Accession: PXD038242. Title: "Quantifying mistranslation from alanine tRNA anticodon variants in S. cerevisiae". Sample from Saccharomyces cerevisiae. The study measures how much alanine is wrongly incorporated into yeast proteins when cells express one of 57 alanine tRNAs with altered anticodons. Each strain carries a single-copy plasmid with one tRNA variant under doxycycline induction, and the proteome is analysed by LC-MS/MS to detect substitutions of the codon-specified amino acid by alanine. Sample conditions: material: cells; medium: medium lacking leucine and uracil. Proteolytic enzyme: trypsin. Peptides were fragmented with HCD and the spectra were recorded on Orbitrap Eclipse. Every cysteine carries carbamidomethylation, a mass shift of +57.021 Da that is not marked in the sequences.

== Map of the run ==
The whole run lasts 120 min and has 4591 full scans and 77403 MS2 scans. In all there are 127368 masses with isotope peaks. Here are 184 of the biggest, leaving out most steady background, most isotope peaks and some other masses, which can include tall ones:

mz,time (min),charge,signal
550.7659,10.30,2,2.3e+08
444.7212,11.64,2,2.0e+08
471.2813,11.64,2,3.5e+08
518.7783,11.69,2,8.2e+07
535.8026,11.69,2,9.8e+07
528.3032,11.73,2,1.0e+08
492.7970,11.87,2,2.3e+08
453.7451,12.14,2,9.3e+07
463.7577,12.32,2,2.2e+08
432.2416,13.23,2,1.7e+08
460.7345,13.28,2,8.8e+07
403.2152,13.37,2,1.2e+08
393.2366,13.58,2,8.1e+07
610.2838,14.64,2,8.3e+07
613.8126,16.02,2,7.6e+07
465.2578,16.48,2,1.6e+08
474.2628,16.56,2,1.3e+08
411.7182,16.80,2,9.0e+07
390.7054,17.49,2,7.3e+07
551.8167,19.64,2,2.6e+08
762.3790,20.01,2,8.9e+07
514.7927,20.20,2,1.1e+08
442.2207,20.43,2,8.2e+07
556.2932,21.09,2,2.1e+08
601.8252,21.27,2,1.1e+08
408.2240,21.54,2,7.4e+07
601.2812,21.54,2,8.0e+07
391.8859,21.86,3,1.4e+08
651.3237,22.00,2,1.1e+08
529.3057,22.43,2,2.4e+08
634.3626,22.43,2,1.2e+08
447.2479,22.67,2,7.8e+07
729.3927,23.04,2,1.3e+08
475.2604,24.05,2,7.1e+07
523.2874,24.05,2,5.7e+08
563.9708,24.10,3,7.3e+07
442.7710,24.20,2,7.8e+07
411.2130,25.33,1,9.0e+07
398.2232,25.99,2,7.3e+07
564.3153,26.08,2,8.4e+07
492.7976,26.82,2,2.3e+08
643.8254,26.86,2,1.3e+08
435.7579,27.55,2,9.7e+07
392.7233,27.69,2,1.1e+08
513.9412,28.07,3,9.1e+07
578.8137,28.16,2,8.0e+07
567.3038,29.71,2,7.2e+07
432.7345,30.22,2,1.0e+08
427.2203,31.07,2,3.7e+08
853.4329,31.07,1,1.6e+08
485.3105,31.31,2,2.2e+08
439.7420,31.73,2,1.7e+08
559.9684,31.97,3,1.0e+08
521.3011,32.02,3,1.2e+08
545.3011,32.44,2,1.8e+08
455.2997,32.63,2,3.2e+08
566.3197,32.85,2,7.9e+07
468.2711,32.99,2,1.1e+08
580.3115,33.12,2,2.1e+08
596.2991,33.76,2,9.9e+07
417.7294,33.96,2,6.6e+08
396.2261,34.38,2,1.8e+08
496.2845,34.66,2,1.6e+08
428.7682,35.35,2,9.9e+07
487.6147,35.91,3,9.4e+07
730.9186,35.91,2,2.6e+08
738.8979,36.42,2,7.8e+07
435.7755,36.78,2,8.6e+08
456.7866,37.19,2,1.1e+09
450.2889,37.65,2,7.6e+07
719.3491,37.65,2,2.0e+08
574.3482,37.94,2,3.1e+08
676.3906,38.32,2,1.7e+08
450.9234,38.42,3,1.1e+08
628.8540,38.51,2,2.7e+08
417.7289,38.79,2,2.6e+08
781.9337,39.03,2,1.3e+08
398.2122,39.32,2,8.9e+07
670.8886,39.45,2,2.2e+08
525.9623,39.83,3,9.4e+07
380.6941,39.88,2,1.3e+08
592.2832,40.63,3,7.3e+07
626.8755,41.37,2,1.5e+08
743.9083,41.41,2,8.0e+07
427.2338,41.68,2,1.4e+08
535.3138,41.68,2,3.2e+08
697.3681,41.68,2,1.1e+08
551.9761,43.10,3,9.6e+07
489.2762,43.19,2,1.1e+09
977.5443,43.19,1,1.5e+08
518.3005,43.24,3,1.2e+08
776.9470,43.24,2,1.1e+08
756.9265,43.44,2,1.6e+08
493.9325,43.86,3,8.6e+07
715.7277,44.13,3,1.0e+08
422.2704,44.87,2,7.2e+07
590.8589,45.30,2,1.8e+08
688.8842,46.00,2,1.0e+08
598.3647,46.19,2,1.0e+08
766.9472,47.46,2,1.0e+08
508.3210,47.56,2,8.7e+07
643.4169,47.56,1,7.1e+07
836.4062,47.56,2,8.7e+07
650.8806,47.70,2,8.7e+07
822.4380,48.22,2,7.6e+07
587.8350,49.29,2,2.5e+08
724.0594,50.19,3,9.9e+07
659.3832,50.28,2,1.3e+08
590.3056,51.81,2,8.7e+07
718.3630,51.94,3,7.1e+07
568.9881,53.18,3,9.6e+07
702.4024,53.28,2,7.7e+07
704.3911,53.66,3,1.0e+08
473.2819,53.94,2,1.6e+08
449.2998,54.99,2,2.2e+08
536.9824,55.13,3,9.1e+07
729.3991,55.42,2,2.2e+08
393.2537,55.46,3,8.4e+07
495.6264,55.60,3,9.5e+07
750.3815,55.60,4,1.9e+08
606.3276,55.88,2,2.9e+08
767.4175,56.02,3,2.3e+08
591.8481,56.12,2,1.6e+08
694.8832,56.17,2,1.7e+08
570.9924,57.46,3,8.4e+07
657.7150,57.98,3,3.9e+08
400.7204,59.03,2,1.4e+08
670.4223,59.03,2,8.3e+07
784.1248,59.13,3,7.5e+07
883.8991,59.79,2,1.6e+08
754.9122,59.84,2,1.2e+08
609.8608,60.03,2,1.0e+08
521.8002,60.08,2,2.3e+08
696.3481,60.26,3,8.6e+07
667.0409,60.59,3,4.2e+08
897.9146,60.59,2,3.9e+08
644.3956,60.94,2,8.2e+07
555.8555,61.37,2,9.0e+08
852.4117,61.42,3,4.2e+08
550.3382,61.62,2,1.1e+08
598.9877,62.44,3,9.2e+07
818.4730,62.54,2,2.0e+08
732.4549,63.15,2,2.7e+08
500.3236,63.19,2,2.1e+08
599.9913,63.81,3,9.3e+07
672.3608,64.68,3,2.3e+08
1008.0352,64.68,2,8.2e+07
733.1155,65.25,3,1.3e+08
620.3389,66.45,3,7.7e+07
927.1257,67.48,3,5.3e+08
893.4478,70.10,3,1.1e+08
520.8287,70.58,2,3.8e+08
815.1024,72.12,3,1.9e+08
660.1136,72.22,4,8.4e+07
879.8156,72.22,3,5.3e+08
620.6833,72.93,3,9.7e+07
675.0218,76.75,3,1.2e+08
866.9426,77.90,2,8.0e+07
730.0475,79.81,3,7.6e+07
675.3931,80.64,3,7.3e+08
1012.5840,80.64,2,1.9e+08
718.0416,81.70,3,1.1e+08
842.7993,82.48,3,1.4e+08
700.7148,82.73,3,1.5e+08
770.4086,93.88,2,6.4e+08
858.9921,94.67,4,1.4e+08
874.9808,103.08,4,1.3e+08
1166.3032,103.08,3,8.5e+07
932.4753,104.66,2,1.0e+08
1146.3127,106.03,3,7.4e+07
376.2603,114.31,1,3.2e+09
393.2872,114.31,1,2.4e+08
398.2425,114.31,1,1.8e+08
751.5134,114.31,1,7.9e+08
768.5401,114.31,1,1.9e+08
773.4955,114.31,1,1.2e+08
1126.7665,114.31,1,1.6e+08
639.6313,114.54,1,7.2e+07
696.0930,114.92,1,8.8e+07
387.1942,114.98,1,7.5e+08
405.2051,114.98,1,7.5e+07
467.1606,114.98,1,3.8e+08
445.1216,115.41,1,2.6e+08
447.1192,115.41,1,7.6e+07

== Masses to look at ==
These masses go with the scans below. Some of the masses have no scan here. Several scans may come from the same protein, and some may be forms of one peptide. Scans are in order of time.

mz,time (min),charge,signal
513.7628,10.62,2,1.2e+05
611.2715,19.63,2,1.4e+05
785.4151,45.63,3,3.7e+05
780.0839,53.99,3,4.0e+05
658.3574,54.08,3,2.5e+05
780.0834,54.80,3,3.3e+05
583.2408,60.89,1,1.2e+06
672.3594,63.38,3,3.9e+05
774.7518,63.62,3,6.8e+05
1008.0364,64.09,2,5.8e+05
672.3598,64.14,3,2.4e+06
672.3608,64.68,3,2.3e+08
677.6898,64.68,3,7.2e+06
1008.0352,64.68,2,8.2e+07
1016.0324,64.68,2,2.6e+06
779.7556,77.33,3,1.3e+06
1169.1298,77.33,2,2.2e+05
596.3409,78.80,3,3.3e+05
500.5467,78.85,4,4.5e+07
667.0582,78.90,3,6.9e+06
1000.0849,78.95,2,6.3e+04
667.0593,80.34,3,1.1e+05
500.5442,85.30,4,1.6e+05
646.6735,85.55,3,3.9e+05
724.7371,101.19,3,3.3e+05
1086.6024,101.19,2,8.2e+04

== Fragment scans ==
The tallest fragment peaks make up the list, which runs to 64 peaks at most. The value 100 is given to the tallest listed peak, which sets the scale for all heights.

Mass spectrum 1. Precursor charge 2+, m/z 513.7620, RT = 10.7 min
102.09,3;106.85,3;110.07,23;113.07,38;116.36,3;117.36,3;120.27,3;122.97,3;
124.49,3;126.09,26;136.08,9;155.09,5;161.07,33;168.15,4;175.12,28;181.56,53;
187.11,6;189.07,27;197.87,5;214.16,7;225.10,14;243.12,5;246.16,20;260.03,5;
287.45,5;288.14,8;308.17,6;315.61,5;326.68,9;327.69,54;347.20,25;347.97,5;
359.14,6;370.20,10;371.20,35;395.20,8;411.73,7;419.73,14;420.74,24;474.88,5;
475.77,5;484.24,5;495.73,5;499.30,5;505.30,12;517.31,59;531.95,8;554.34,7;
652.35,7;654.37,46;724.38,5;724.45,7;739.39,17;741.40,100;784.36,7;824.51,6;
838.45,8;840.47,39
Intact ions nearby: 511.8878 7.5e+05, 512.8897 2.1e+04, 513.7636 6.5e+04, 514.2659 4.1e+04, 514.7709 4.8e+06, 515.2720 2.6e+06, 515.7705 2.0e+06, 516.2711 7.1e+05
What each peak is: none made
Interpretation: no reliable match

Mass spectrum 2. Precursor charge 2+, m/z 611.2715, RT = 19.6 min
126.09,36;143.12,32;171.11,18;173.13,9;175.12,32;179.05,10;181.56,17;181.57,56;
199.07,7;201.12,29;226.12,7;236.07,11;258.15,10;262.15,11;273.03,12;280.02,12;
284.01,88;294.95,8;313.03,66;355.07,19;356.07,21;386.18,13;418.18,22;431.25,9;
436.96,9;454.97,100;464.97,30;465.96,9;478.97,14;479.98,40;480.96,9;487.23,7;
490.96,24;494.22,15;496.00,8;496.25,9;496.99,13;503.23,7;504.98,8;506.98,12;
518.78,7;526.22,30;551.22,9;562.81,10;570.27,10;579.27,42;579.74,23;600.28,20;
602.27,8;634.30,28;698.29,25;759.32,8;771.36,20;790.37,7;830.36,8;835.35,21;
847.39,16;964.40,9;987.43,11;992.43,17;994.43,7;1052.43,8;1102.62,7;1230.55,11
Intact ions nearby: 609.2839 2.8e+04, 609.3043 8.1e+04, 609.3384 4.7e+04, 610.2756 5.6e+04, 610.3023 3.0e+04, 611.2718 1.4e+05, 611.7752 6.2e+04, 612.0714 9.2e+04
What each peak is: 175.12: y1, 551.22: y4, 698.29: y5, 835.35: y6, 418.18: y6^2, 964.40: y7, 526.22: y8^2, 171.11: b2, 258.15: b3, 487.23: y4-CH4SO, 634.30: y5-CH4SO, 771.36: y6-CH4SO, 386.18: y6-CH4SO^2, 987.43: y8-CH4SO, 494.22: y8-CH4SO^2, 143.12: a2, 579.27: precursor-CH4SO^2, 602.27: precursor-H2O^2
Interpretation: GLSEHFNM[+15.9949]DR (prob. 0.99)

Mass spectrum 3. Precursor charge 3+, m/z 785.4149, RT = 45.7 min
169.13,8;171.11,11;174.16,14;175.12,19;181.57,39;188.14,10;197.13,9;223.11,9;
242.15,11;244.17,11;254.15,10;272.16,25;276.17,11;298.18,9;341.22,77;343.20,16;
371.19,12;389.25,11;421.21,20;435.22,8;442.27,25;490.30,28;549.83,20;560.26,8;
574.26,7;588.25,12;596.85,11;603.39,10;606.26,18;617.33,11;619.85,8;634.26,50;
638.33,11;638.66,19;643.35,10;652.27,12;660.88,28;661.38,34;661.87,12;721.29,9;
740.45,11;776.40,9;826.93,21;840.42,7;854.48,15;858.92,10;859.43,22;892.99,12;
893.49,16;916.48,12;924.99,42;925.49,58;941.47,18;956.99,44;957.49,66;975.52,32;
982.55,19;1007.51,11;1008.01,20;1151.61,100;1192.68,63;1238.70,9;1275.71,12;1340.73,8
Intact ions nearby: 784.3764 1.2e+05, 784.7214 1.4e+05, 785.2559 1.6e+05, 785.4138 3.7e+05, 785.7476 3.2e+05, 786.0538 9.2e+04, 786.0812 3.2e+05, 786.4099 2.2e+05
What each peak is: 175.12: y1, 276.17: y2, 389.25: y3, 490.30: y4, 603.39: y5, 740.45: y6, 854.48: y7, 982.55: y8, 1192.68: y10, 596.85: y10^2, 858.92: y14^2, 956.99: y16^2, 1007.51: y17^2, 171.11: b2, 341.22: b3, 442.27: b4, 826.93: y14-CH4SO^2, 924.99: y16-CH4SO^2, 435.22: b8-NH3^2, 298.18: TPV internal, 343.20: AK[+42.0106]T internal, 574.26: PVTM[+15.9949]E internal, 721.29: PVTM[+15.9949]EM[+15.9949] internal, 925.49: y16-CH4SO^2+i, 957.49: y16^2+i, 1008.01: y17^2+i
Interpretation: VAK[+42.0106]TPVTM[+15.9949]EM[+15.9949]PIQNHITITR (prob. 0.99)

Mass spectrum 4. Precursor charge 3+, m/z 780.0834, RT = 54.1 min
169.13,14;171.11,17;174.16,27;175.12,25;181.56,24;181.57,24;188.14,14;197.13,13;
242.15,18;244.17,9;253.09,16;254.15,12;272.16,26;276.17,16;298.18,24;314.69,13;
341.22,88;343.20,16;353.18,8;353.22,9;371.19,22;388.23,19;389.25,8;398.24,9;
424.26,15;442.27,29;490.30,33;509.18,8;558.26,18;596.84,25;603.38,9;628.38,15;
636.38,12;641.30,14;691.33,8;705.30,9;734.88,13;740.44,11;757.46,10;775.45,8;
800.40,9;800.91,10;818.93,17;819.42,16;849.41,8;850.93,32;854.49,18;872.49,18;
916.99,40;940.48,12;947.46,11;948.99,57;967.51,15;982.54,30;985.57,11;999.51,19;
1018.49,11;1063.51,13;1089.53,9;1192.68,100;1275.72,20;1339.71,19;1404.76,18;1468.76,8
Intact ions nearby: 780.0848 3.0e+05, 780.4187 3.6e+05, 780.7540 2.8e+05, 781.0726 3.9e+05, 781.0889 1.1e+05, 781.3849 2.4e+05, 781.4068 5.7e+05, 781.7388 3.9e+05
Against scan 3, the neutral mass is about 15.99 Da lighter. Recurring here: scan 3's y3, y4, y5, y6, y7, y8, y10 and y10^2. Shifted by that mass, divided by the ion's charge: that scan's y14^2 to 850.93, y16^2 to 948.99.
What each peak is: 175.12: y1, 276.17: y2, 389.25: y3, 490.30: y4, 603.38: y5, 740.44: y6, 854.49: y7, 982.54: y8, 1192.68: y10, 596.84: y10^2, 1339.71: y11, 1468.76: y12, 734.88: y12^2, 800.40: y13^2, 850.93: y14^2, 948.99: y16^2, 171.11: b2, 341.22: b3, 442.27: b4, 1275.72: y11-CH4SO, 1404.76: y12-CH4SO, 818.93: y14-CH4SO^2, 916.99: y16-CH4SO^2, 940.48: y16-NH3^2, 424.26: b4-H2O, 169.13: PV-CO internal, 197.13: PV internal, 242.15: AK[+42.0106] internal, 244.17: K[+42.0106]T-CO internal, 254.15: K[+42.0106]T-H2O internal, 272.16: K[+42.0106]T internal, 298.18: TPV internal, 343.20: AK[+42.0106]T internal, 509.18: TMEM[+15.9949] internal, 558.26: PVTME internal, 705.30: PVTMEM[+15.9949] internal, 800.91: y13^2+i
Interpretation: VAK[+42.0106]TPVTMEM[+15.9949]PIQNHITITR (prob. 0.98)

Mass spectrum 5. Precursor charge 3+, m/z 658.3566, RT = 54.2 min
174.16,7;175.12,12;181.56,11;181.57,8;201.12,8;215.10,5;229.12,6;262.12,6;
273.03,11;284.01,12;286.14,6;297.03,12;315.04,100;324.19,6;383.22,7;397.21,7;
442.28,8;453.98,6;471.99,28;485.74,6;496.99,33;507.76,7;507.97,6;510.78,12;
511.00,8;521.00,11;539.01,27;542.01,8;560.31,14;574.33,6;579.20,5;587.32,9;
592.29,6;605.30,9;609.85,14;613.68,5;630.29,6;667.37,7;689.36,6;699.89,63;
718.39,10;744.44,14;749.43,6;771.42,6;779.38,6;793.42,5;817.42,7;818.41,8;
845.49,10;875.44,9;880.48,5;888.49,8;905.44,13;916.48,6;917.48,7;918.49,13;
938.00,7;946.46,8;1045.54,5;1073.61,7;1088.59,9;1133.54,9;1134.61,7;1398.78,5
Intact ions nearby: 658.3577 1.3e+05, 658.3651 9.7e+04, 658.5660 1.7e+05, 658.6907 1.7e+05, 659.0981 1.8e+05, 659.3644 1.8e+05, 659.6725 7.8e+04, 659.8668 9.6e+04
What each peak is: 175.12: y1, 605.30: y5, 718.39: y6, 888.49: y7, 1073.61: y9, 1398.78: y12, 699.89: y12^2, 749.43: y13^2, 215.10: b2
Interpretation: VDFNVPLDGKK[+42.0106]ITSNQR (prob. 0.95)

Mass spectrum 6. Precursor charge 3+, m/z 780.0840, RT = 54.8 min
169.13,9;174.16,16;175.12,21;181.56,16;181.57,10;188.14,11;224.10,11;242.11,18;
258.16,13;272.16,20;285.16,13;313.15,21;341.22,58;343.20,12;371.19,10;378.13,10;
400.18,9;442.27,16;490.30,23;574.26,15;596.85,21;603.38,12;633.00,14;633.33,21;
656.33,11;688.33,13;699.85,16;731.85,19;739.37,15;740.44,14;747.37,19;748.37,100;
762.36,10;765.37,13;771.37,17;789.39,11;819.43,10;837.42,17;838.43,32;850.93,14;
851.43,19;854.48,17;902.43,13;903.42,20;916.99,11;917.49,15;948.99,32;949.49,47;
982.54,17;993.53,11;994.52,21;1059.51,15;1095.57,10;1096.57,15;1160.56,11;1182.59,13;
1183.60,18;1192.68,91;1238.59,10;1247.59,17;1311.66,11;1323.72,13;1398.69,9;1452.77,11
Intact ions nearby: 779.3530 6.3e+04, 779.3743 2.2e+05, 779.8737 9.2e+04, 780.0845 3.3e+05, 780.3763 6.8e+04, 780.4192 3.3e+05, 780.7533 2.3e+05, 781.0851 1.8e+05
The same precursor as scan 4. A modification may sit on another residue here, which would move the fragments between the two sites. Recurring here: scan 4's y5, y6, y7, y8, y10, y10^2, y14^2 and y16^2.
What each peak is: 175.12: y1, 490.30: y4, 603.38: y5, 740.44: y6, 854.48: y7, 982.54: y8, 1192.68: y10, 596.85: y10^2, 1323.72: y11, 1452.77: y12, 850.93: y14^2, 948.99: y16^2, 341.22: b3, 442.27: b4, 258.16: y2-H2O, 916.99: y16-CH4SO^2, 343.20: AK[+42.0106]T internal, 378.13: TM[+15.9949]E internal, 574.26: PVTM[+15.9949]E internal, 851.43: y14^2+i, 917.49: y16-CH4SO^2+i, 949.49: y16^2+i
Interpretation: VAK[+42.0106]TPVTM[+15.9949]EMPIQNHITITR (prob. 0.95)

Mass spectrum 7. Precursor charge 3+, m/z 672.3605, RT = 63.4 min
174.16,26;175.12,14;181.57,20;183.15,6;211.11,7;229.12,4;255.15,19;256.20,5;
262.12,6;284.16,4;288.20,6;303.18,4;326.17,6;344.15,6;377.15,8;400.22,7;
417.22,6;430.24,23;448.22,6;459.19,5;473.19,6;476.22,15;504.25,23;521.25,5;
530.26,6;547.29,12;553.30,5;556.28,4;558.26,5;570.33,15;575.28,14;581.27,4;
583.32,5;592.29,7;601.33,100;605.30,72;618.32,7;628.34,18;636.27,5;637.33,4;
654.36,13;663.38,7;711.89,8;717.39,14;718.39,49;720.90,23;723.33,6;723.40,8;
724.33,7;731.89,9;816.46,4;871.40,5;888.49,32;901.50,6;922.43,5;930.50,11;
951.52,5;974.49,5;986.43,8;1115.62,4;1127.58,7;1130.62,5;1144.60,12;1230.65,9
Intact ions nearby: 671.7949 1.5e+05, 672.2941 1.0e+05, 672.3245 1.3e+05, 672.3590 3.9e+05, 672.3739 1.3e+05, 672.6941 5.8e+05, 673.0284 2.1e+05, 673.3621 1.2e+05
Against scan 5, this peptide measures about 42.01 Da heavier. Shared peaks include scan 5's y1, y5, y6 and y7. Shifted by that mass, divided by the ion's charge: that scan's y9 to 1115.62, y12^2 to 720.90.
What each peak is: 175.12: y1, 303.18: y2, 417.22: y3, 504.25: y4, 605.30: y5, 718.39: y6, 888.49: y7, 1115.62: y9, 1230.65: y10, 720.90: y12^2, 476.22: b4, 575.28: b5, 1127.58: b10, 711.89: y12-H2O^2, 459.19: b4-NH3, 558.26: b5-NH3, 448.22: a4, 547.29: a5, 326.17: PLD internal, 377.15: DFN internal, 553.30: PLDGK[+42.0106] internal, 723.40: PLDGK[+42.0106]K[+42.0106] internal
Interpretation: VDFNVPLDGK[+42.0106]K[+42.0106]ITSNQR (prob. 0.90)

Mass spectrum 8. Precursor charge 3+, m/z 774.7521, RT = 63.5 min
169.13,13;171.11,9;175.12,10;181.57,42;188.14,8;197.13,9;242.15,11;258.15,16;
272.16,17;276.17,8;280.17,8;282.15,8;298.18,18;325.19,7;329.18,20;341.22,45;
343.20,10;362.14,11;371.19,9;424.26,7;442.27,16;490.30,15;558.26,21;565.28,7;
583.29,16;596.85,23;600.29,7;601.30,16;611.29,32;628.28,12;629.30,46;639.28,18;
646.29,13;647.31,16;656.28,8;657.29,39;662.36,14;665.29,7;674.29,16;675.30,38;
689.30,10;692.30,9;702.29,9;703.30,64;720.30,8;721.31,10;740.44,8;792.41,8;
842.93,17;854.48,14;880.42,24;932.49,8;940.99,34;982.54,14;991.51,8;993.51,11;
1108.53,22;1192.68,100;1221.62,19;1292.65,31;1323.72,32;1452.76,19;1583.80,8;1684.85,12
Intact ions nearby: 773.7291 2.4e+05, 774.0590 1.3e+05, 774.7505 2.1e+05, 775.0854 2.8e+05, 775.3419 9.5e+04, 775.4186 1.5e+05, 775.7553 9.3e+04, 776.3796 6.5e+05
Compared with scan 4, the neutral mass is about 15.99 Da lighter. Shared peaks include scan 4's y1, y2, y4, y6, y7, y8, y10 and y10^2. Moved by the same mass, divided by the ion's charge: scan 4's y11 to 1323.72, y12 to 1452.76, y13^2 to 792.41, y14^2 to 842.93, y16^2 to 940.99.
What each peak is: 175.12: y1, 276.17: y2, 490.30: y4, 740.44: y6, 854.48: y7, 982.54: y8, 1192.68: y10, 596.85: y10^2, 1323.72: y11, 662.36: y11^2, 1452.76: y12, 1583.80: y13, 792.41: y13^2, 1684.85: y14, 842.93: y14^2, 940.99: y16^2, 991.51: y17^2, 171.11: b2, 341.22: b3, 442.27: b4, 932.49: y16-NH3^2, 424.26: b4-H2O, 280.17: TPV-H2O internal, 298.18: TPV internal, 325.19: AK[+42.0106]T-H2O internal, 343.20: AK[+42.0106]T internal, 362.14: TME internal, 558.26: PVTME internal, 689.30: PVTMEM internal
Interpretation: VAK[+42.0106]TPVTMEMPIQNHITITR (prob. 0.99)

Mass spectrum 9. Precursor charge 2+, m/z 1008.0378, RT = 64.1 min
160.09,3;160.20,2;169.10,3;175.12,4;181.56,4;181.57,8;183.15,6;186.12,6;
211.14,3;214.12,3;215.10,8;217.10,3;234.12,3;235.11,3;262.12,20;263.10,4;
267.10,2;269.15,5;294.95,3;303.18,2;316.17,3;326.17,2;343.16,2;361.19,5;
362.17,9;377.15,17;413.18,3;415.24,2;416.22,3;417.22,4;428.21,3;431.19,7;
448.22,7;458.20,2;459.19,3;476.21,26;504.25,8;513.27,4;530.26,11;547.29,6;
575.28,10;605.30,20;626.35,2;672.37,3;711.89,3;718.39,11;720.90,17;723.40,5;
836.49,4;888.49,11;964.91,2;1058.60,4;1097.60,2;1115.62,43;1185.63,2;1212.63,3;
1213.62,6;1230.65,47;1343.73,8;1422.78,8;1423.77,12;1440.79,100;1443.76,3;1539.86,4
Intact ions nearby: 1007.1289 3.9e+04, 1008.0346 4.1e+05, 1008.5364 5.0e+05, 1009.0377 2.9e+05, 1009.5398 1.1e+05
Same neutral mass as scan 7, in a different charge state. The peaks in common include that scan's y3, y4, y5, y6, y7, y9, y10 and y12^2.
What each peak is: 175.12: y1, 303.18: y2, 417.22: y3, 504.25: y4, 605.30: y5, 718.39: y6, 888.49: y7, 1058.60: y8, 1115.62: y9, 1230.65: y10, 1343.73: y11, 672.37: y11^2, 1440.79: y12, 720.90: y12^2, 1539.86: y13, 215.10: b2, 362.17: b3, 476.21: b4, 575.28: b5, 1097.60: y9-H2O, 1212.63: y10-H2O, 1213.62: y10-NH3, 1422.78: y12-H2O, 1423.77: y12-NH3, 711.89: y12-H2O^2, 458.20: b4-H2O, 459.19: b4-NH3, 448.22: a4, 547.29: a5, 183.15: PL-CO internal, 186.12: NV-CO internal, 211.14: PL internal, 214.12: NV internal, 234.12: FN-CO internal, 235.11: DF-CO internal, 262.12: FN internal, 263.10: DF internal, 326.17: PLD internal, 343.16: DGK[+42.0106] internal, 361.19: FNV internal, 377.15: DFN internal, 513.27: DGK[+42.0106]K[+42.0106] internal, 723.40: PLDGK[+42.0106]K[+42.0106] internal
Interpretation: VDFNVPLDGK[+42.0106]K[+42.0106]ITSNQR (prob. 0.90)

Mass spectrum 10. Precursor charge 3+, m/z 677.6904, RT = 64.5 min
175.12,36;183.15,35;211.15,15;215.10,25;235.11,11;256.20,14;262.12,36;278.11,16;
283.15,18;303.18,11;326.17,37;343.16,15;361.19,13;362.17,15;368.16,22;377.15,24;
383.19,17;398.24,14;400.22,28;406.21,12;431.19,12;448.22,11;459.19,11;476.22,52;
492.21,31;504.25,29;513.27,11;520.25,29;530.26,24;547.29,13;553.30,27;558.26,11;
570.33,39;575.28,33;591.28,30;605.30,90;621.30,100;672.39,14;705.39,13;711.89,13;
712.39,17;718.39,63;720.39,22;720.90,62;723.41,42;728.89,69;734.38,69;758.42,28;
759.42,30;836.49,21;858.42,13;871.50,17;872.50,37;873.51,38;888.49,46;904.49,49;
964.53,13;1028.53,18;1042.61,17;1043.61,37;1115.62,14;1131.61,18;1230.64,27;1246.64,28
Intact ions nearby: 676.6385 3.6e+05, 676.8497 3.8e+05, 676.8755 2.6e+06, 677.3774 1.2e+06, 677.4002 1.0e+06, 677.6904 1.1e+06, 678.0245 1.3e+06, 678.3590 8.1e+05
Relative to scan 9, the neutral mass is about 15.99 Da heavier. Shared peaks include scan 9's b3, b4, b5, y1, y2, y4, y5 and y6. Shifted by that mass, divided by the ion's charge: that scan's y9 to 1131.61, y10 to 1246.64, y12^2 to 728.89.
What each peak is: 175.12: y1, 303.18: y2, 504.25: y4, 605.30: y5, 718.39: y6, 1131.61: y9, 1246.64: y10, 728.89: y12^2, 215.10: b2, 362.17: b3, 476.22: b4, 575.28: b5, 459.19: b4-NH3, 558.26: b5-NH3, 448.22: a4, 547.29: a5, 326.17: PLD internal, 361.19: FNV internal, 377.15: DFN internal, 383.19: PLDG internal
Interpretation: VDFNVPLDGKK[+100.0160]ITSNQR (prob. 0.60) or VDFNVPLDGK[+100.0160]KITSNQR (prob. 0.25)
These differ only in where the modification sits.

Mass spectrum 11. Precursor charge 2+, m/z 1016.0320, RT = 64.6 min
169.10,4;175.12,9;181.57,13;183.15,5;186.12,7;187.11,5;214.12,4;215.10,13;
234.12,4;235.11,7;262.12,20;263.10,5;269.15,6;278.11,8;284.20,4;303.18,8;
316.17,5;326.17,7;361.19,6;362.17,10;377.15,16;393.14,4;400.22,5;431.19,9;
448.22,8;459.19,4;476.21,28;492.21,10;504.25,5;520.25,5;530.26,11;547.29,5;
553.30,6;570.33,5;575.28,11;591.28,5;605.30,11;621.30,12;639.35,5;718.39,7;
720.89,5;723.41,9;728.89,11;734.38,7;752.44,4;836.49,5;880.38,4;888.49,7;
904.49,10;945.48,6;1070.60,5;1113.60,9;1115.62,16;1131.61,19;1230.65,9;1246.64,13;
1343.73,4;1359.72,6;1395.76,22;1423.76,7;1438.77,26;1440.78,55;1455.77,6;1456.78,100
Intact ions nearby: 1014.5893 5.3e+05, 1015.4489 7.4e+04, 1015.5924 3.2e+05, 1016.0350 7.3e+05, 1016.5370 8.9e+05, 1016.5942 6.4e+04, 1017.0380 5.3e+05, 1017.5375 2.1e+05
Against scan 9, the neutral mass is about 15.99 Da heavier. The peaks in common include that scan's b3, b4, b5, y1, y2, y4, y5 and y6. Moved by the same mass, divided by the ion's charge: scan 9's y9 to 1131.61, y10 to 1246.64, y11 to 1359.72, y12 to 1456.78, y12^2 to 728.89.
What each peak is: 175.12: y1, 303.18: y2, 504.25: y4, 605.30: y5, 718.39: y6, 1131.61: y9, 1246.64: y10, 1359.72: y11, 1456.78: y12, 728.89: y12^2, 215.10: b2, 362.17: b3, 476.21: b4, 575.28: b5, 1113.60: y9-H2O, 1438.77: y12-H2O, 459.19: b4-NH3, 187.11: a2, 448.22: a4, 547.29: a5, 186.12: GK internal, 214.12: NV internal, 234.12: FN-CO internal, 235.11: DF-CO internal, 262.12: FN internal, 263.10: DF internal, 326.17: PLD internal, 361.19: FNV internal, 377.15: DFN internal
Interpretation: VDFNVPLDGKK[+100.0160]ITSNQR (prob. 0.55) or VDFNVPLDGK[+100.0160]KITSNQR (prob. 0.30)
These differ only in where the modification sits.

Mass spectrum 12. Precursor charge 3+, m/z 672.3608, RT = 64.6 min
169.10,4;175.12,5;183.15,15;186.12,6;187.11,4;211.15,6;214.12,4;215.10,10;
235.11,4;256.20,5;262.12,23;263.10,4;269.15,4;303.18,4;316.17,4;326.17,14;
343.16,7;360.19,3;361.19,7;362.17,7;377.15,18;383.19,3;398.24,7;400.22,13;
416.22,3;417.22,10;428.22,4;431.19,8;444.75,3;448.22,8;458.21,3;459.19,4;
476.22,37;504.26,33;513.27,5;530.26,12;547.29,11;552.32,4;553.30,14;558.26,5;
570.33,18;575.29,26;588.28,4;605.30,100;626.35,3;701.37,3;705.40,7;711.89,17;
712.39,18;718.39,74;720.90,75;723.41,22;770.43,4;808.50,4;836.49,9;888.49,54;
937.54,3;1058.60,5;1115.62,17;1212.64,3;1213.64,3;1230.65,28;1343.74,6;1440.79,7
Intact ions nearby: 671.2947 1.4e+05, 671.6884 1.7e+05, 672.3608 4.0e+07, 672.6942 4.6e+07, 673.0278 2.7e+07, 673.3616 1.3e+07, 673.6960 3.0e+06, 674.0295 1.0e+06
Same neutral mass as scan 9, at another charge. The peaks in common include scan 9's y6, y7, y8, y9, y10, y11, y12 and y12^2.
What each peak is: 175.12: y1, 303.18: y2, 417.22: y3, 504.26: y4, 605.30: y5, 718.39: y6, 888.49: y7, 444.75: y7^2, 1058.60: y8, 1115.62: y9, 1230.65: y10, 1343.74: y11, 1440.79: y12, 720.90: y12^2, 770.43: y13^2, 215.10: b2, 362.17: b3, 476.22: b4, 575.29: b5, 588.28: y5-NH3, 701.37: y6-NH3, 1212.64: y10-H2O, 711.89: y12-H2O^2, 458.21: b4-H2O, 459.19: b4-NH3, 558.26: b5-NH3, 187.11: a2, 448.22: a4, 547.29: a5, 183.15: PL-CO internal, 186.12: NV-CO internal, 211.15: PL internal, 214.12: NV internal, 235.11: DF-CO internal, 262.12: FN internal, 263.10: DF internal, 326.17: PLD internal, 343.16: DGK[+42.0106] internal, 361.19: FNV internal, 377.15: DFN internal, 383.19: PLDG internal, 398.24: GK[+42.0106]K[+42.0106] internal, 513.27: DGK[+42.0106]K[+42.0106] internal, 553.30: PLDGK[+42.0106] internal, 723.41: PLDGK[+42.0106]K[+42.0106] internal, 712.39: y12-H2O^2+i, 1213.64: y10-H2O+i
Interpretation: VDFNVPLDGK[+42.0106]K[+42.0106]ITSNQR (prob. 0.90)

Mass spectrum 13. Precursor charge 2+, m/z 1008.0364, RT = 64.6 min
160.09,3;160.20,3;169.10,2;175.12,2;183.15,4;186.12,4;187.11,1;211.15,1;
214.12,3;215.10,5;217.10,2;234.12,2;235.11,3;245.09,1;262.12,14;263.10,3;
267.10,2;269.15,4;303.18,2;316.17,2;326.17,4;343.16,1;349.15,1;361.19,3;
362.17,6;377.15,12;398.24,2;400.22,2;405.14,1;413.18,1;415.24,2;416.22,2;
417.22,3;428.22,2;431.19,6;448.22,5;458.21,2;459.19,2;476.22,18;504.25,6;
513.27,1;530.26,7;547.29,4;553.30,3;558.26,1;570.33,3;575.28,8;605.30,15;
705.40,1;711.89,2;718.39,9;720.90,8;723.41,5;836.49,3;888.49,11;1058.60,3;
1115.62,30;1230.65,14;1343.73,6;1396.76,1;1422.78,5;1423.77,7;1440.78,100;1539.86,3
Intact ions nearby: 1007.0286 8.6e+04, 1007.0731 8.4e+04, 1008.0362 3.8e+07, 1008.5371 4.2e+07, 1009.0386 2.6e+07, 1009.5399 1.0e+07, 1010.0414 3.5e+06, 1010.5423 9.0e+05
Same neutral mass as scan 7, at another charge. Shared peaks include that scan's y3, y4, y5, y6, y7, y9, y10 and y12^2.
What each peak is: 175.12: y1, 303.18: y2, 417.22: y3, 504.25: y4, 605.30: y5, 718.39: y6, 888.49: y7, 1058.60: y8, 1115.62: y9, 1230.65: y10, 1343.73: y11, 1440.78: y12, 720.90: y12^2, 1539.86: y13, 215.10: b2, 362.17: b3, 476.22: b4, 575.28: b5, 1422.78: y12-H2O, 1423.77: y12-NH3, 711.89: y12-H2O^2, 458.21: b4-H2O, 459.19: b4-NH3, 558.26: b5-NH3, 187.11: a2, 448.22: a4, 547.29: a5, 183.15: PL-CO internal, 186.12: NV-CO internal, 211.15: PL internal, 214.12: NV internal, 234.12: FN-CO internal, 235.11: DF-CO internal, 262.12: FN internal, 263.10: DF internal, 326.17: PLD internal, 343.16: DGK[+42.0106] internal, 361.19: FNV internal, 377.15: DFN internal, 398.24: GK[+42.0106]K[+42.0106] internal, 513.27: DGK[+42.0106]K[+42.0106] internal, 553.30: PLDGK[+42.0106] internal, 723.41: PLDGK[+42.0106]K[+42.0106] internal
Interpretation: VDFNVPLDGK[+42.0106]K[+42.0106]ITSNQR (prob. 0.90)

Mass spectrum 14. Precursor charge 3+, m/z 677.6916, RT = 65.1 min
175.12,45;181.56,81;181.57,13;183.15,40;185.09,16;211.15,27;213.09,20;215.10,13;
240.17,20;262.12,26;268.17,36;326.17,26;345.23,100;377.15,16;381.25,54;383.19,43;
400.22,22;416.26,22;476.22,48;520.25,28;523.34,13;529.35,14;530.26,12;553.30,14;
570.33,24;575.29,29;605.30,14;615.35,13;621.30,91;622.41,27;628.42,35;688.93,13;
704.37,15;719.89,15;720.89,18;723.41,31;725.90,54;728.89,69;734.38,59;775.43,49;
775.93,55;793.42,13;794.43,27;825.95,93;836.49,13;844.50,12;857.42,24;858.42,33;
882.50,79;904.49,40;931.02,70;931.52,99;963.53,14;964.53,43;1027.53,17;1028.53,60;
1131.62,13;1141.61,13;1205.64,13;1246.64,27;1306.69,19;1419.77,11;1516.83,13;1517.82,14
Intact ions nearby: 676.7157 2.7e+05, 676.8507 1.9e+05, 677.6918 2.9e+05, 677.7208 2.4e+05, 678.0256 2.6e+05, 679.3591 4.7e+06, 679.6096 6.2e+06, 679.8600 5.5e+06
What each peak is: 175.12: y1, 605.30: y5, 1131.62: y9, 1246.64: y10, 728.89: y12^2, 215.10: b2, 476.22: b4, 575.29: b5, 719.89: y12-H2O^2
Interpretation: VDFNVPLDGKK[+100.0160]ITSNQR (prob. 0.25) or VDFNVPLDGK[+100.0160]KITSNQR (prob. 0.15)
These differ only in where the modification sits.

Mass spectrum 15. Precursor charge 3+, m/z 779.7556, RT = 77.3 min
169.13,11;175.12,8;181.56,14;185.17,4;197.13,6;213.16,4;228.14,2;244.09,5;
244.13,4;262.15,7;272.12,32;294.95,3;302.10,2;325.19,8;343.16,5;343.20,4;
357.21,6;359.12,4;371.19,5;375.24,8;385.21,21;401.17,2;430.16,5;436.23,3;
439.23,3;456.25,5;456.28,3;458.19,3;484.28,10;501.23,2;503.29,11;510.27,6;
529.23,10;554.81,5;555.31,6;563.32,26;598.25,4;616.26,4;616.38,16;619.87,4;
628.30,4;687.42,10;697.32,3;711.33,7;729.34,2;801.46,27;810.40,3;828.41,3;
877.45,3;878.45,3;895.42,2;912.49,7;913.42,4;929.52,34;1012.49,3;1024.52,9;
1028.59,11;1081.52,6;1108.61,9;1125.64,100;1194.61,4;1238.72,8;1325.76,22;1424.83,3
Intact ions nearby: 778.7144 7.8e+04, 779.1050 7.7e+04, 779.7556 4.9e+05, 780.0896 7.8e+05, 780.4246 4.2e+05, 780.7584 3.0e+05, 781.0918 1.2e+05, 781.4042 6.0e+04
What each peak is: 175.12: y1, 262.15: y2, 375.24: y3, 503.29: y4, 616.38: y5, 687.42: y6, 801.46: y7, 929.52: y8, 1028.59: y9, 1125.64: y10, 563.32: y10^2, 1238.72: y11, 619.87: y11^2, 1325.76: y12, 1424.83: y13, 272.12: b3, 385.21: b4, 484.28: b5, 555.31: b6, 913.42: b9, 1012.49: b10, 912.49: y8-NH3, 456.25: y8-H2O^2, 1108.61: y10-NH3, 554.81: y10-NH3^2, 895.42: b9-H2O, 1081.52: b11-H2O, 244.13: a3, 357.21: a4, 456.28: a5, 169.13: PV-CO internal, 185.17: VI-CO internal, 197.13: PV internal, 213.16: VI internal, 228.14: QV internal, 244.09: DQ internal, 302.10: ADD internal, 325.19: PVQ internal, 343.16: DQV internal, 359.12: DDQ internal, 401.17: VADD internal, 430.16: ADDQ internal, 439.23: PVQN internal, 458.19: DDQV internal, 510.27: PVQNA internal
Interpretation: GDVIVADDQVSLPVQNALQLSR (prob. 0.99)

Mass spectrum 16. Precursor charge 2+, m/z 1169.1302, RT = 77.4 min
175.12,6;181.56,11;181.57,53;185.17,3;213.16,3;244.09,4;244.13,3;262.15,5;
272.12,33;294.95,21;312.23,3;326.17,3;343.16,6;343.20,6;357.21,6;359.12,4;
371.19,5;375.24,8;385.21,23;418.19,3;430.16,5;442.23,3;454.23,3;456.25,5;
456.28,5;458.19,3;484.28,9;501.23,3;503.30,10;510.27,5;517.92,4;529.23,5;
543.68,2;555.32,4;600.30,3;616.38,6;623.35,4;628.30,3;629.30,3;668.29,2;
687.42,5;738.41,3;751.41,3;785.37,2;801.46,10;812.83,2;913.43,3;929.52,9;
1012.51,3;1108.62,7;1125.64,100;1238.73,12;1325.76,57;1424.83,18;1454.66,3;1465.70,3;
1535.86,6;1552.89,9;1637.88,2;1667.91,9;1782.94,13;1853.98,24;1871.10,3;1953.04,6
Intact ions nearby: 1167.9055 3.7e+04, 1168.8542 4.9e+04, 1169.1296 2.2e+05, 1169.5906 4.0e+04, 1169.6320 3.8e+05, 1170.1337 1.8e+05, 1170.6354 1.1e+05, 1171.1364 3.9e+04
Same neutral mass as scan 15, in a different charge state and at about the same time. Recurring here: that scan's y5, y6, y7, y8, y10, y11, y12 and y13.
What each peak is: 175.12: y1, 262.15: y2, 375.24: y3, 503.30: y4, 616.38: y5, 687.42: y6, 801.46: y7, 929.52: y8, 1125.64: y10, 1238.73: y11, 1325.76: y12, 1424.83: y13, 1552.89: y14, 1667.91: y15, 1782.94: y16, 1853.98: y17, 1953.04: y18, 272.12: b3, 385.21: b4, 484.28: b5, 555.32: b6, 785.37: b8, 913.43: b9, 1012.51: b10, 1108.62: y10-NH3, 1535.86: y14-NH3, 244.13: a3, 357.21: a4, 456.28: a5, 185.17: VI-CO internal, 213.16: VI internal, 244.09: DQ internal, 312.23: VIV internal, 343.16: DQV internal, 359.12: DDQ internal, 430.16: ADDQ internal, 458.19: DDQV internal, 510.27: PVQNA internal, 623.35: PVQNAL internal
Interpretation: GDVIVADDQVSLPVQNALQLSR (prob. 0.99)

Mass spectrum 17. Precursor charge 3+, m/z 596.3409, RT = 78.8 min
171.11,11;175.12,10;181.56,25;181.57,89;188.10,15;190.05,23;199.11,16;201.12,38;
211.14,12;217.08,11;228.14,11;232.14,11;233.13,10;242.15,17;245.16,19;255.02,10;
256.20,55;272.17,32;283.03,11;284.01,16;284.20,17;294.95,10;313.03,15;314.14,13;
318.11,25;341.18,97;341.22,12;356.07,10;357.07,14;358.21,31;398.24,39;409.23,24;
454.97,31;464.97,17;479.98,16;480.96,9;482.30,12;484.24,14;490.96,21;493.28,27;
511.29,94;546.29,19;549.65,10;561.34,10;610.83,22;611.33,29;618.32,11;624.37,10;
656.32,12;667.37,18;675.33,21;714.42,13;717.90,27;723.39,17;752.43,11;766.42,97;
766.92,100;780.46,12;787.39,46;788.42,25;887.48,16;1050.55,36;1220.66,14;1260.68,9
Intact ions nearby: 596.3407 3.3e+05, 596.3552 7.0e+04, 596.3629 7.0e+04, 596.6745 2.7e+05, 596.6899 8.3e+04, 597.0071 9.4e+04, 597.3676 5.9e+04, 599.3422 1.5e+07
What each peak is: 175.12: y1, 272.17: y2, 409.23: y3, 546.29: y4, 675.33: y5, 788.42: y6, 887.48: y7, 1050.55: y8, 1220.66: y9, 610.83: y9^2, 667.37: y10^2, 717.90: y11^2, 766.42: y12^2, 511.29: y12^3, 482.30: PTIK[+42.0106] internal, 611.33: y9^2+i, 766.92: y12^2+i
Interpretation: AALPTIK[+42.0106]YVLEHHPR (prob. 0.99)

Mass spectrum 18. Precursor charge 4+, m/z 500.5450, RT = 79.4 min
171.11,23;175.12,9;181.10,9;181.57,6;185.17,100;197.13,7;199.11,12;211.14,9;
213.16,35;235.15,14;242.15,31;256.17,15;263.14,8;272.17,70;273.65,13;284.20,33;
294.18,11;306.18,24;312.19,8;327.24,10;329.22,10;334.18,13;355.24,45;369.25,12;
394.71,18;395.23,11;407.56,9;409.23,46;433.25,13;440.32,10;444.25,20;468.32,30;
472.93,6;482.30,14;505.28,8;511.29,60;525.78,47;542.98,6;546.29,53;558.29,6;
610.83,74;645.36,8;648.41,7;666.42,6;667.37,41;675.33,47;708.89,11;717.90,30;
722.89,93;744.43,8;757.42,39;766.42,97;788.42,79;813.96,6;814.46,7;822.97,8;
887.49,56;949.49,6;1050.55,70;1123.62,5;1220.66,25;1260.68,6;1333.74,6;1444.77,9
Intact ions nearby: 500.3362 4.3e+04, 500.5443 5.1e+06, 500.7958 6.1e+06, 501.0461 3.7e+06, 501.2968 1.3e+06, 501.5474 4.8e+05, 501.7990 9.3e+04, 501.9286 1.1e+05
Relative to scan 17, the neutral mass is about 212.15 Da heavier. Recurring here: that scan's y7, y8, y9, y9^2, y10^2, y11^2, y12^2 and y12^3.
What each peak is: 175.12: y1, 272.17: y2, 409.23: y3, 546.29: y4, 273.65: y4^2, 675.33: y5, 788.42: y6, 394.71: y6^2, 887.49: y7, 444.25: y7^2, 1050.55: y8, 525.78: y8^2, 1220.66: y9, 610.83: y9^2, 407.56: y9^3, 1333.74: y10, 667.37: y10^2, 717.90: y11^2, 766.42: y12^2, 511.29: y12^3, 822.97: y13^2, 213.16: b2, 284.20: b3, 355.24: b4, 468.32: b5, 666.42: b7, 708.89: y11-H2O^2, 757.42: y12-H2O^2, 813.96: y13-H2O^2, 814.46: y13-NH3^2, 648.41: b7-H2O, 185.17: a2, 327.24: a4, 440.32: a5, 171.11: VA internal, 181.10: PT-H2O internal, 199.11: PT internal, 211.14: LP internal, 235.15: YV-CO internal, 242.15: VAA internal, 256.17: AAL internal, 263.14: YV internal, 294.18: LPT-H2O internal, 306.18: K[+42.0106]Y-CO internal, 312.19: LPT internal, 334.18: K[+42.0106]Y internal, 433.25: K[+42.0106]YV internal, 482.30: PTIK[+42.0106] internal, 645.36: PTIK[+42.0106]Y internal, 744.43: PTIK[+42.0106]YV internal
Interpretation: IVAALPTIK[+42.0106]YVLEHHPR (prob. 0.99)

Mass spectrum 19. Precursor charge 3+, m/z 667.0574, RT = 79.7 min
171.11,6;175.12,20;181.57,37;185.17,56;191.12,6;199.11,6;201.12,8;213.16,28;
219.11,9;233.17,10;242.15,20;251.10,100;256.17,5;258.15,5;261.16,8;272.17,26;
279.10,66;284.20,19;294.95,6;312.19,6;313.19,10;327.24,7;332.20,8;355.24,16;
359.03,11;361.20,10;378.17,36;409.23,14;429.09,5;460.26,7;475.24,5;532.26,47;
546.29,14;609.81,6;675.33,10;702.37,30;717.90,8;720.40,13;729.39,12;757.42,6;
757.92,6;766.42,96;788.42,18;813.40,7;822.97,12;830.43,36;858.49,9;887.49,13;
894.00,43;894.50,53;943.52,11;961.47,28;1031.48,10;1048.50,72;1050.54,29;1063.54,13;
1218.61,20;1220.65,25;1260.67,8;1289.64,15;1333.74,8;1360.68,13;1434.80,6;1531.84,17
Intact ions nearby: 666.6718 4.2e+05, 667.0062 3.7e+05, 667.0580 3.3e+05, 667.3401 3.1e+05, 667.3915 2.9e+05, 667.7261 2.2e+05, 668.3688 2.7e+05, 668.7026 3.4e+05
The same neutral mass as scan 18, at another charge and at about the same time. The peaks in common include that scan's y5, y6, y7, y9, y10, y11^2, y12^2 and y13^2.
What each peak is: 175.12: y1, 272.17: y2, 409.23: y3, 546.29: y4, 675.33: y5, 788.42: y6, 887.49: y7, 1220.65: y9, 1333.74: y10, 1434.80: y11, 717.90: y11^2, 1531.84: y12, 766.42: y12^2, 822.97: y13^2, 858.49: y14^2, 894.00: y15^2, 213.16: b2, 284.20: b3, 355.24: b4, 757.42: y12-H2O^2, 185.17: a2, 327.24: a4, 242.15: VAA internal, 256.17: AAL internal, 312.19: LPT internal, 757.92: y12-H2O^2+i, 894.50: y15^2+i
Interpretation: IVAALPTIK[+42.0106]YVLEHHPR (prob. 0.99)

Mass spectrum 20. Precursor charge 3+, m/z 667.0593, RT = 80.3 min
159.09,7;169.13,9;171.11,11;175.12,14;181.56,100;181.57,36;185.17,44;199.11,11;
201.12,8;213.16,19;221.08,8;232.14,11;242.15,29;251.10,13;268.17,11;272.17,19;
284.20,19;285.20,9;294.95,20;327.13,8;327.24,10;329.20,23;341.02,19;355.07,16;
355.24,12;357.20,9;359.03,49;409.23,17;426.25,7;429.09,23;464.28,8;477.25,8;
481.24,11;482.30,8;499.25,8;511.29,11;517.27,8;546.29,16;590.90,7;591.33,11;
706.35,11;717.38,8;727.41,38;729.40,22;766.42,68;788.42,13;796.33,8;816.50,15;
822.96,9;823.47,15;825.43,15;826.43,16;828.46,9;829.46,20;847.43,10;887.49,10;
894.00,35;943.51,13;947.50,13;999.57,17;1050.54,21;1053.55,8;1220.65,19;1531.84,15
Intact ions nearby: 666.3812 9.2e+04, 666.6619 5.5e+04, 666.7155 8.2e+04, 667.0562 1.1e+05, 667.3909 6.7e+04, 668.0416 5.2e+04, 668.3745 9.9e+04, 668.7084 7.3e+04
Same neutral mass as scan 18, in a different charge state. Recurring here: scan 18's y3, y4, y6, y7, y8, y9, y12^2 and y13^2.
What each peak is: 175.12: y1, 272.17: y2, 409.23: y3, 546.29: y4, 788.42: y6, 887.49: y7, 1050.54: y8, 1220.65: y9, 1531.84: y12, 766.42: y12^2, 822.96: y13^2, 894.00: y15^2, 213.16: b2, 284.20: b3, 355.24: b4, 517.27: y8-NH3^2, 185.17: a2, 327.24: a4, 242.15: VAA internal, 482.30: PTIK[+42.0106] internal, 823.47: y13^2+i
Interpretation: IVAALPTIK[+42.0106]YVLEHHPR (prob. 0.99)

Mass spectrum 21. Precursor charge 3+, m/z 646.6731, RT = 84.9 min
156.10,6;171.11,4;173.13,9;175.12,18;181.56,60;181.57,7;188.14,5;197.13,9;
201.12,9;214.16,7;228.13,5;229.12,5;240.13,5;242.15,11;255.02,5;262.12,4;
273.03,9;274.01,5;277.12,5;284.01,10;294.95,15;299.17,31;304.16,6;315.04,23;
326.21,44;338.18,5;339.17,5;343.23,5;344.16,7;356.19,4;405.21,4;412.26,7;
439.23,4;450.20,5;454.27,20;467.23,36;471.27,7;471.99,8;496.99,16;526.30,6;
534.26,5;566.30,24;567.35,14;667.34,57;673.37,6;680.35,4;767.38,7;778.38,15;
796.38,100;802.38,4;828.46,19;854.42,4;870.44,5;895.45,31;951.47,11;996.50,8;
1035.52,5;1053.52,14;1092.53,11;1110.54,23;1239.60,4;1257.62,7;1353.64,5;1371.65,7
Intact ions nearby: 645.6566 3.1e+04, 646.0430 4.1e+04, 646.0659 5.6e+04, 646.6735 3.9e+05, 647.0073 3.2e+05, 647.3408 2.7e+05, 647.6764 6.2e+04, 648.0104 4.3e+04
What each peak is: none made
Interpretation: not identified

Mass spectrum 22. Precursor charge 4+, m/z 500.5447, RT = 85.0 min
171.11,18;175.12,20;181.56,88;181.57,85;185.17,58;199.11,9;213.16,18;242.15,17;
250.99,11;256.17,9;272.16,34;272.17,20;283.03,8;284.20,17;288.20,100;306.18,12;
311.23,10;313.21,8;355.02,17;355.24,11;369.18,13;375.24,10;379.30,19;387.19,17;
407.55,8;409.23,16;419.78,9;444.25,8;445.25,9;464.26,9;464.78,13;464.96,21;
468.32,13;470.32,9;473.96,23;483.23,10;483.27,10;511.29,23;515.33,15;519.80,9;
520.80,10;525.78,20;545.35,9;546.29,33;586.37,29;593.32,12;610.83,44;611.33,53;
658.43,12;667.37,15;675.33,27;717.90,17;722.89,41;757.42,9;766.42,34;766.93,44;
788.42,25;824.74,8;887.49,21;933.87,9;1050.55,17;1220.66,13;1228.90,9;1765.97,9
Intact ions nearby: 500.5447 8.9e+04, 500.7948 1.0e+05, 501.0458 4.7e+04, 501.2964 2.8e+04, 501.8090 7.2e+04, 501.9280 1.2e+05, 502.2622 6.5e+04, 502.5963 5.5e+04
The same neutral mass as scan 19, at another charge, but 5 min later. Shared peaks include that scan's y3, y4, y5, y6, y7, y9, y11^2 and y12^2.
What each peak is: 175.12: y1, 272.17: y2, 409.23: y3, 546.29: y4, 675.33: y5, 788.42: y6, 887.49: y7, 444.25: y7^2, 1050.55: y8, 525.78: y8^2, 1220.66: y9, 610.83: y9^2, 407.55: y9^3, 667.37: y10^2, 445.25: y10^3, 717.90: y11^2, 766.42: y12^2, 511.29: y12^3, 213.16: b2, 284.20: b3, 355.24: b4, 468.32: b5, 757.42: y12-H2O^2, 185.17: a2, 242.15: VAA internal, 256.17: AAL internal, 611.33: y9^2+i, 766.93: y12^2+i
Interpretation: IVAALPTIK[+42.0106]YVLEHHPR (prob. 0.99)

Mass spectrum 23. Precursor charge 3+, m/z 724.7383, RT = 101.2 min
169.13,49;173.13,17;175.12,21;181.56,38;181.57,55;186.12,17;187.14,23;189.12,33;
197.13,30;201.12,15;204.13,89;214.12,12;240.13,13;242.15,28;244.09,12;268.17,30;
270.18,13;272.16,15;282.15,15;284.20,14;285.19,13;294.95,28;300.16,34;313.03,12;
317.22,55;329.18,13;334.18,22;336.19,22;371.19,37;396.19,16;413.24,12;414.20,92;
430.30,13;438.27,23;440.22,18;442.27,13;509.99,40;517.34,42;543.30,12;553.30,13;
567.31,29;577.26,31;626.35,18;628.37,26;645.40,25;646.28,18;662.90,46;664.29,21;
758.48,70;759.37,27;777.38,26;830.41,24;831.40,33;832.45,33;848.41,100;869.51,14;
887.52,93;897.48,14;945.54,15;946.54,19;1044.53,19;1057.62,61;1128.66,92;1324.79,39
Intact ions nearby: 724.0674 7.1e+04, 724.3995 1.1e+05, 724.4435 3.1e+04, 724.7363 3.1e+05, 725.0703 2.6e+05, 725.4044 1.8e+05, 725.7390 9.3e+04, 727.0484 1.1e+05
What each peak is: 204.13: y2, 317.22: y3, 430.30: y4, 517.34: y5, 645.40: y6, 758.48: y7, 887.52: y8, 1057.62: y9, 1128.66: y10, 1324.79: y12, 662.90: y12^2, 244.09: b2, 414.20: b3, 577.26: b4, 664.29: b5, 777.38: b6, 848.41: b7, 1044.53: b9, 186.12: y2-H2O, 628.37: y6-NH3, 869.51: y8-H2O, 396.19: b3-H2O, 646.28: b5-H2O, 759.37: b6-H2O, 830.41: b7-H2O, 831.40: b7-NH3, 169.13: PV-CO internal, 173.13: SL-CO internal, 197.13: PV internal, 201.12: SL internal, 242.15: AK[+42.0106] internal, 268.17: APV internal, 272.16: SLA internal, 282.15: EK[+42.0106]-H2O internal, 284.20: LLG internal, 300.16: EK[+42.0106] internal, 329.18: LQS internal, 334.18: K[+42.0106]Y internal, 371.19: AK[+42.0106]E internal, 413.24: K[+42.0106]EL internal, 438.27: PVAK[+42.0106] internal, 442.27: LQSL internal, 567.31: PVAK[+42.0106]E internal
Interpretation: NEK[+42.0106]YSLAPVAK[+42.0106]ELQSLLGK (prob. 0.90)

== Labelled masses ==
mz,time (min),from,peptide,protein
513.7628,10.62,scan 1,no label,-
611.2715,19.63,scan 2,GLSEHFNM[+15.9949]DR,LCB1
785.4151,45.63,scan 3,VAK[+42.0106]TPVTM[+15.9949]EM[+15.9949]PIQNHITITR,LCB1
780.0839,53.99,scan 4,VAK[+42.0106]TPVTMEM[+15.9949]PIQNHITITR,LCB1
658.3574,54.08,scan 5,VDFNVPLDGKK[+42.0106]ITSNQR,PGK1
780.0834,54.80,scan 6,VAK[+42.0106]TPVTM[+15.9949]EMPIQNHITITR,LCB1
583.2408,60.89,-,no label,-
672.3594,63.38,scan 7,VDFNVPLDGK[+42.0106]K[+42.0106]ITSNQR,PGK1
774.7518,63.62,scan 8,VAK[+42.0106]TPVTMEMPIQNHITITR,LCB1
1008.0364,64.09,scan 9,VDFNVPLDGK[+42.0106]K[+42.0106]ITSNQR,PGK1
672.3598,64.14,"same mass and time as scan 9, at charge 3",VDFNVPLDGK[+42.0106]K[+42.0106]ITSNQR,PGK1
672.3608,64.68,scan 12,VDFNVPLDGK[+42.0106]K[+42.0106]ITSNQR,PGK1
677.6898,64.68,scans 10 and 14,VDFNVPLDGKK[+100.0160]ITSNQR (site uncertain),PGK1
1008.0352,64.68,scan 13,VDFNVPLDGK[+42.0106]K[+42.0106]ITSNQR,PGK1
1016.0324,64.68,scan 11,VDFNVPLDGKK[+100.0160]ITSNQR (site uncertain),PGK1
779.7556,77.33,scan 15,GDVIVADDQVSLPVQNALQLSR,LCB1
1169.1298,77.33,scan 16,GDVIVADDQVSLPVQNALQLSR,LCB1
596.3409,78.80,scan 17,AALPTIK[+42.0106]YVLEHHPR,PGK1
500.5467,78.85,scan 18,IVAALPTIK[+42.0106]YVLEHHPR,PGK1
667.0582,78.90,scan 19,IVAALPTIK[+42.0106]YVLEHHPR,PGK1
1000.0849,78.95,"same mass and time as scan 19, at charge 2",IVAALPTIK[+42.0106]YVLEHHPR,PGK1
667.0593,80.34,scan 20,IVAALPTIK[+42.0106]YVLEHHPR,PGK1
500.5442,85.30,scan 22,IVAALPTIK[+42.0106]YVLEHHPR,PGK1
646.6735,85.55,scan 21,no label,-
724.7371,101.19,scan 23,NEK[+42.0106]YSLAPVAK[+42.0106]ELQSLLGK,PGK1
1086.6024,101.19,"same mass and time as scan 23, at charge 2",NEK[+42.0106]YSLAPVAK[+42.0106]ELQSLLGK,PGK1

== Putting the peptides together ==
- Scans 2, 3, 4, 6, 8, 15 and 16: 3 peptides of Serine palmitoyltransferase 1 (LCB1, P25045). These scans cover residues 118-137, 229-250 and 334-343 of its 558 residues.
- Scans 5, 7, 9, 10, 11, 12, 13, 17, 18, 19, 20, 22 and 23: 4 peptides of Phosphoglycerate kinase (PGK1, P00560). These scans cover residues 23-56 and 72-90 of its 416 residues. Scan 14 may belong here too.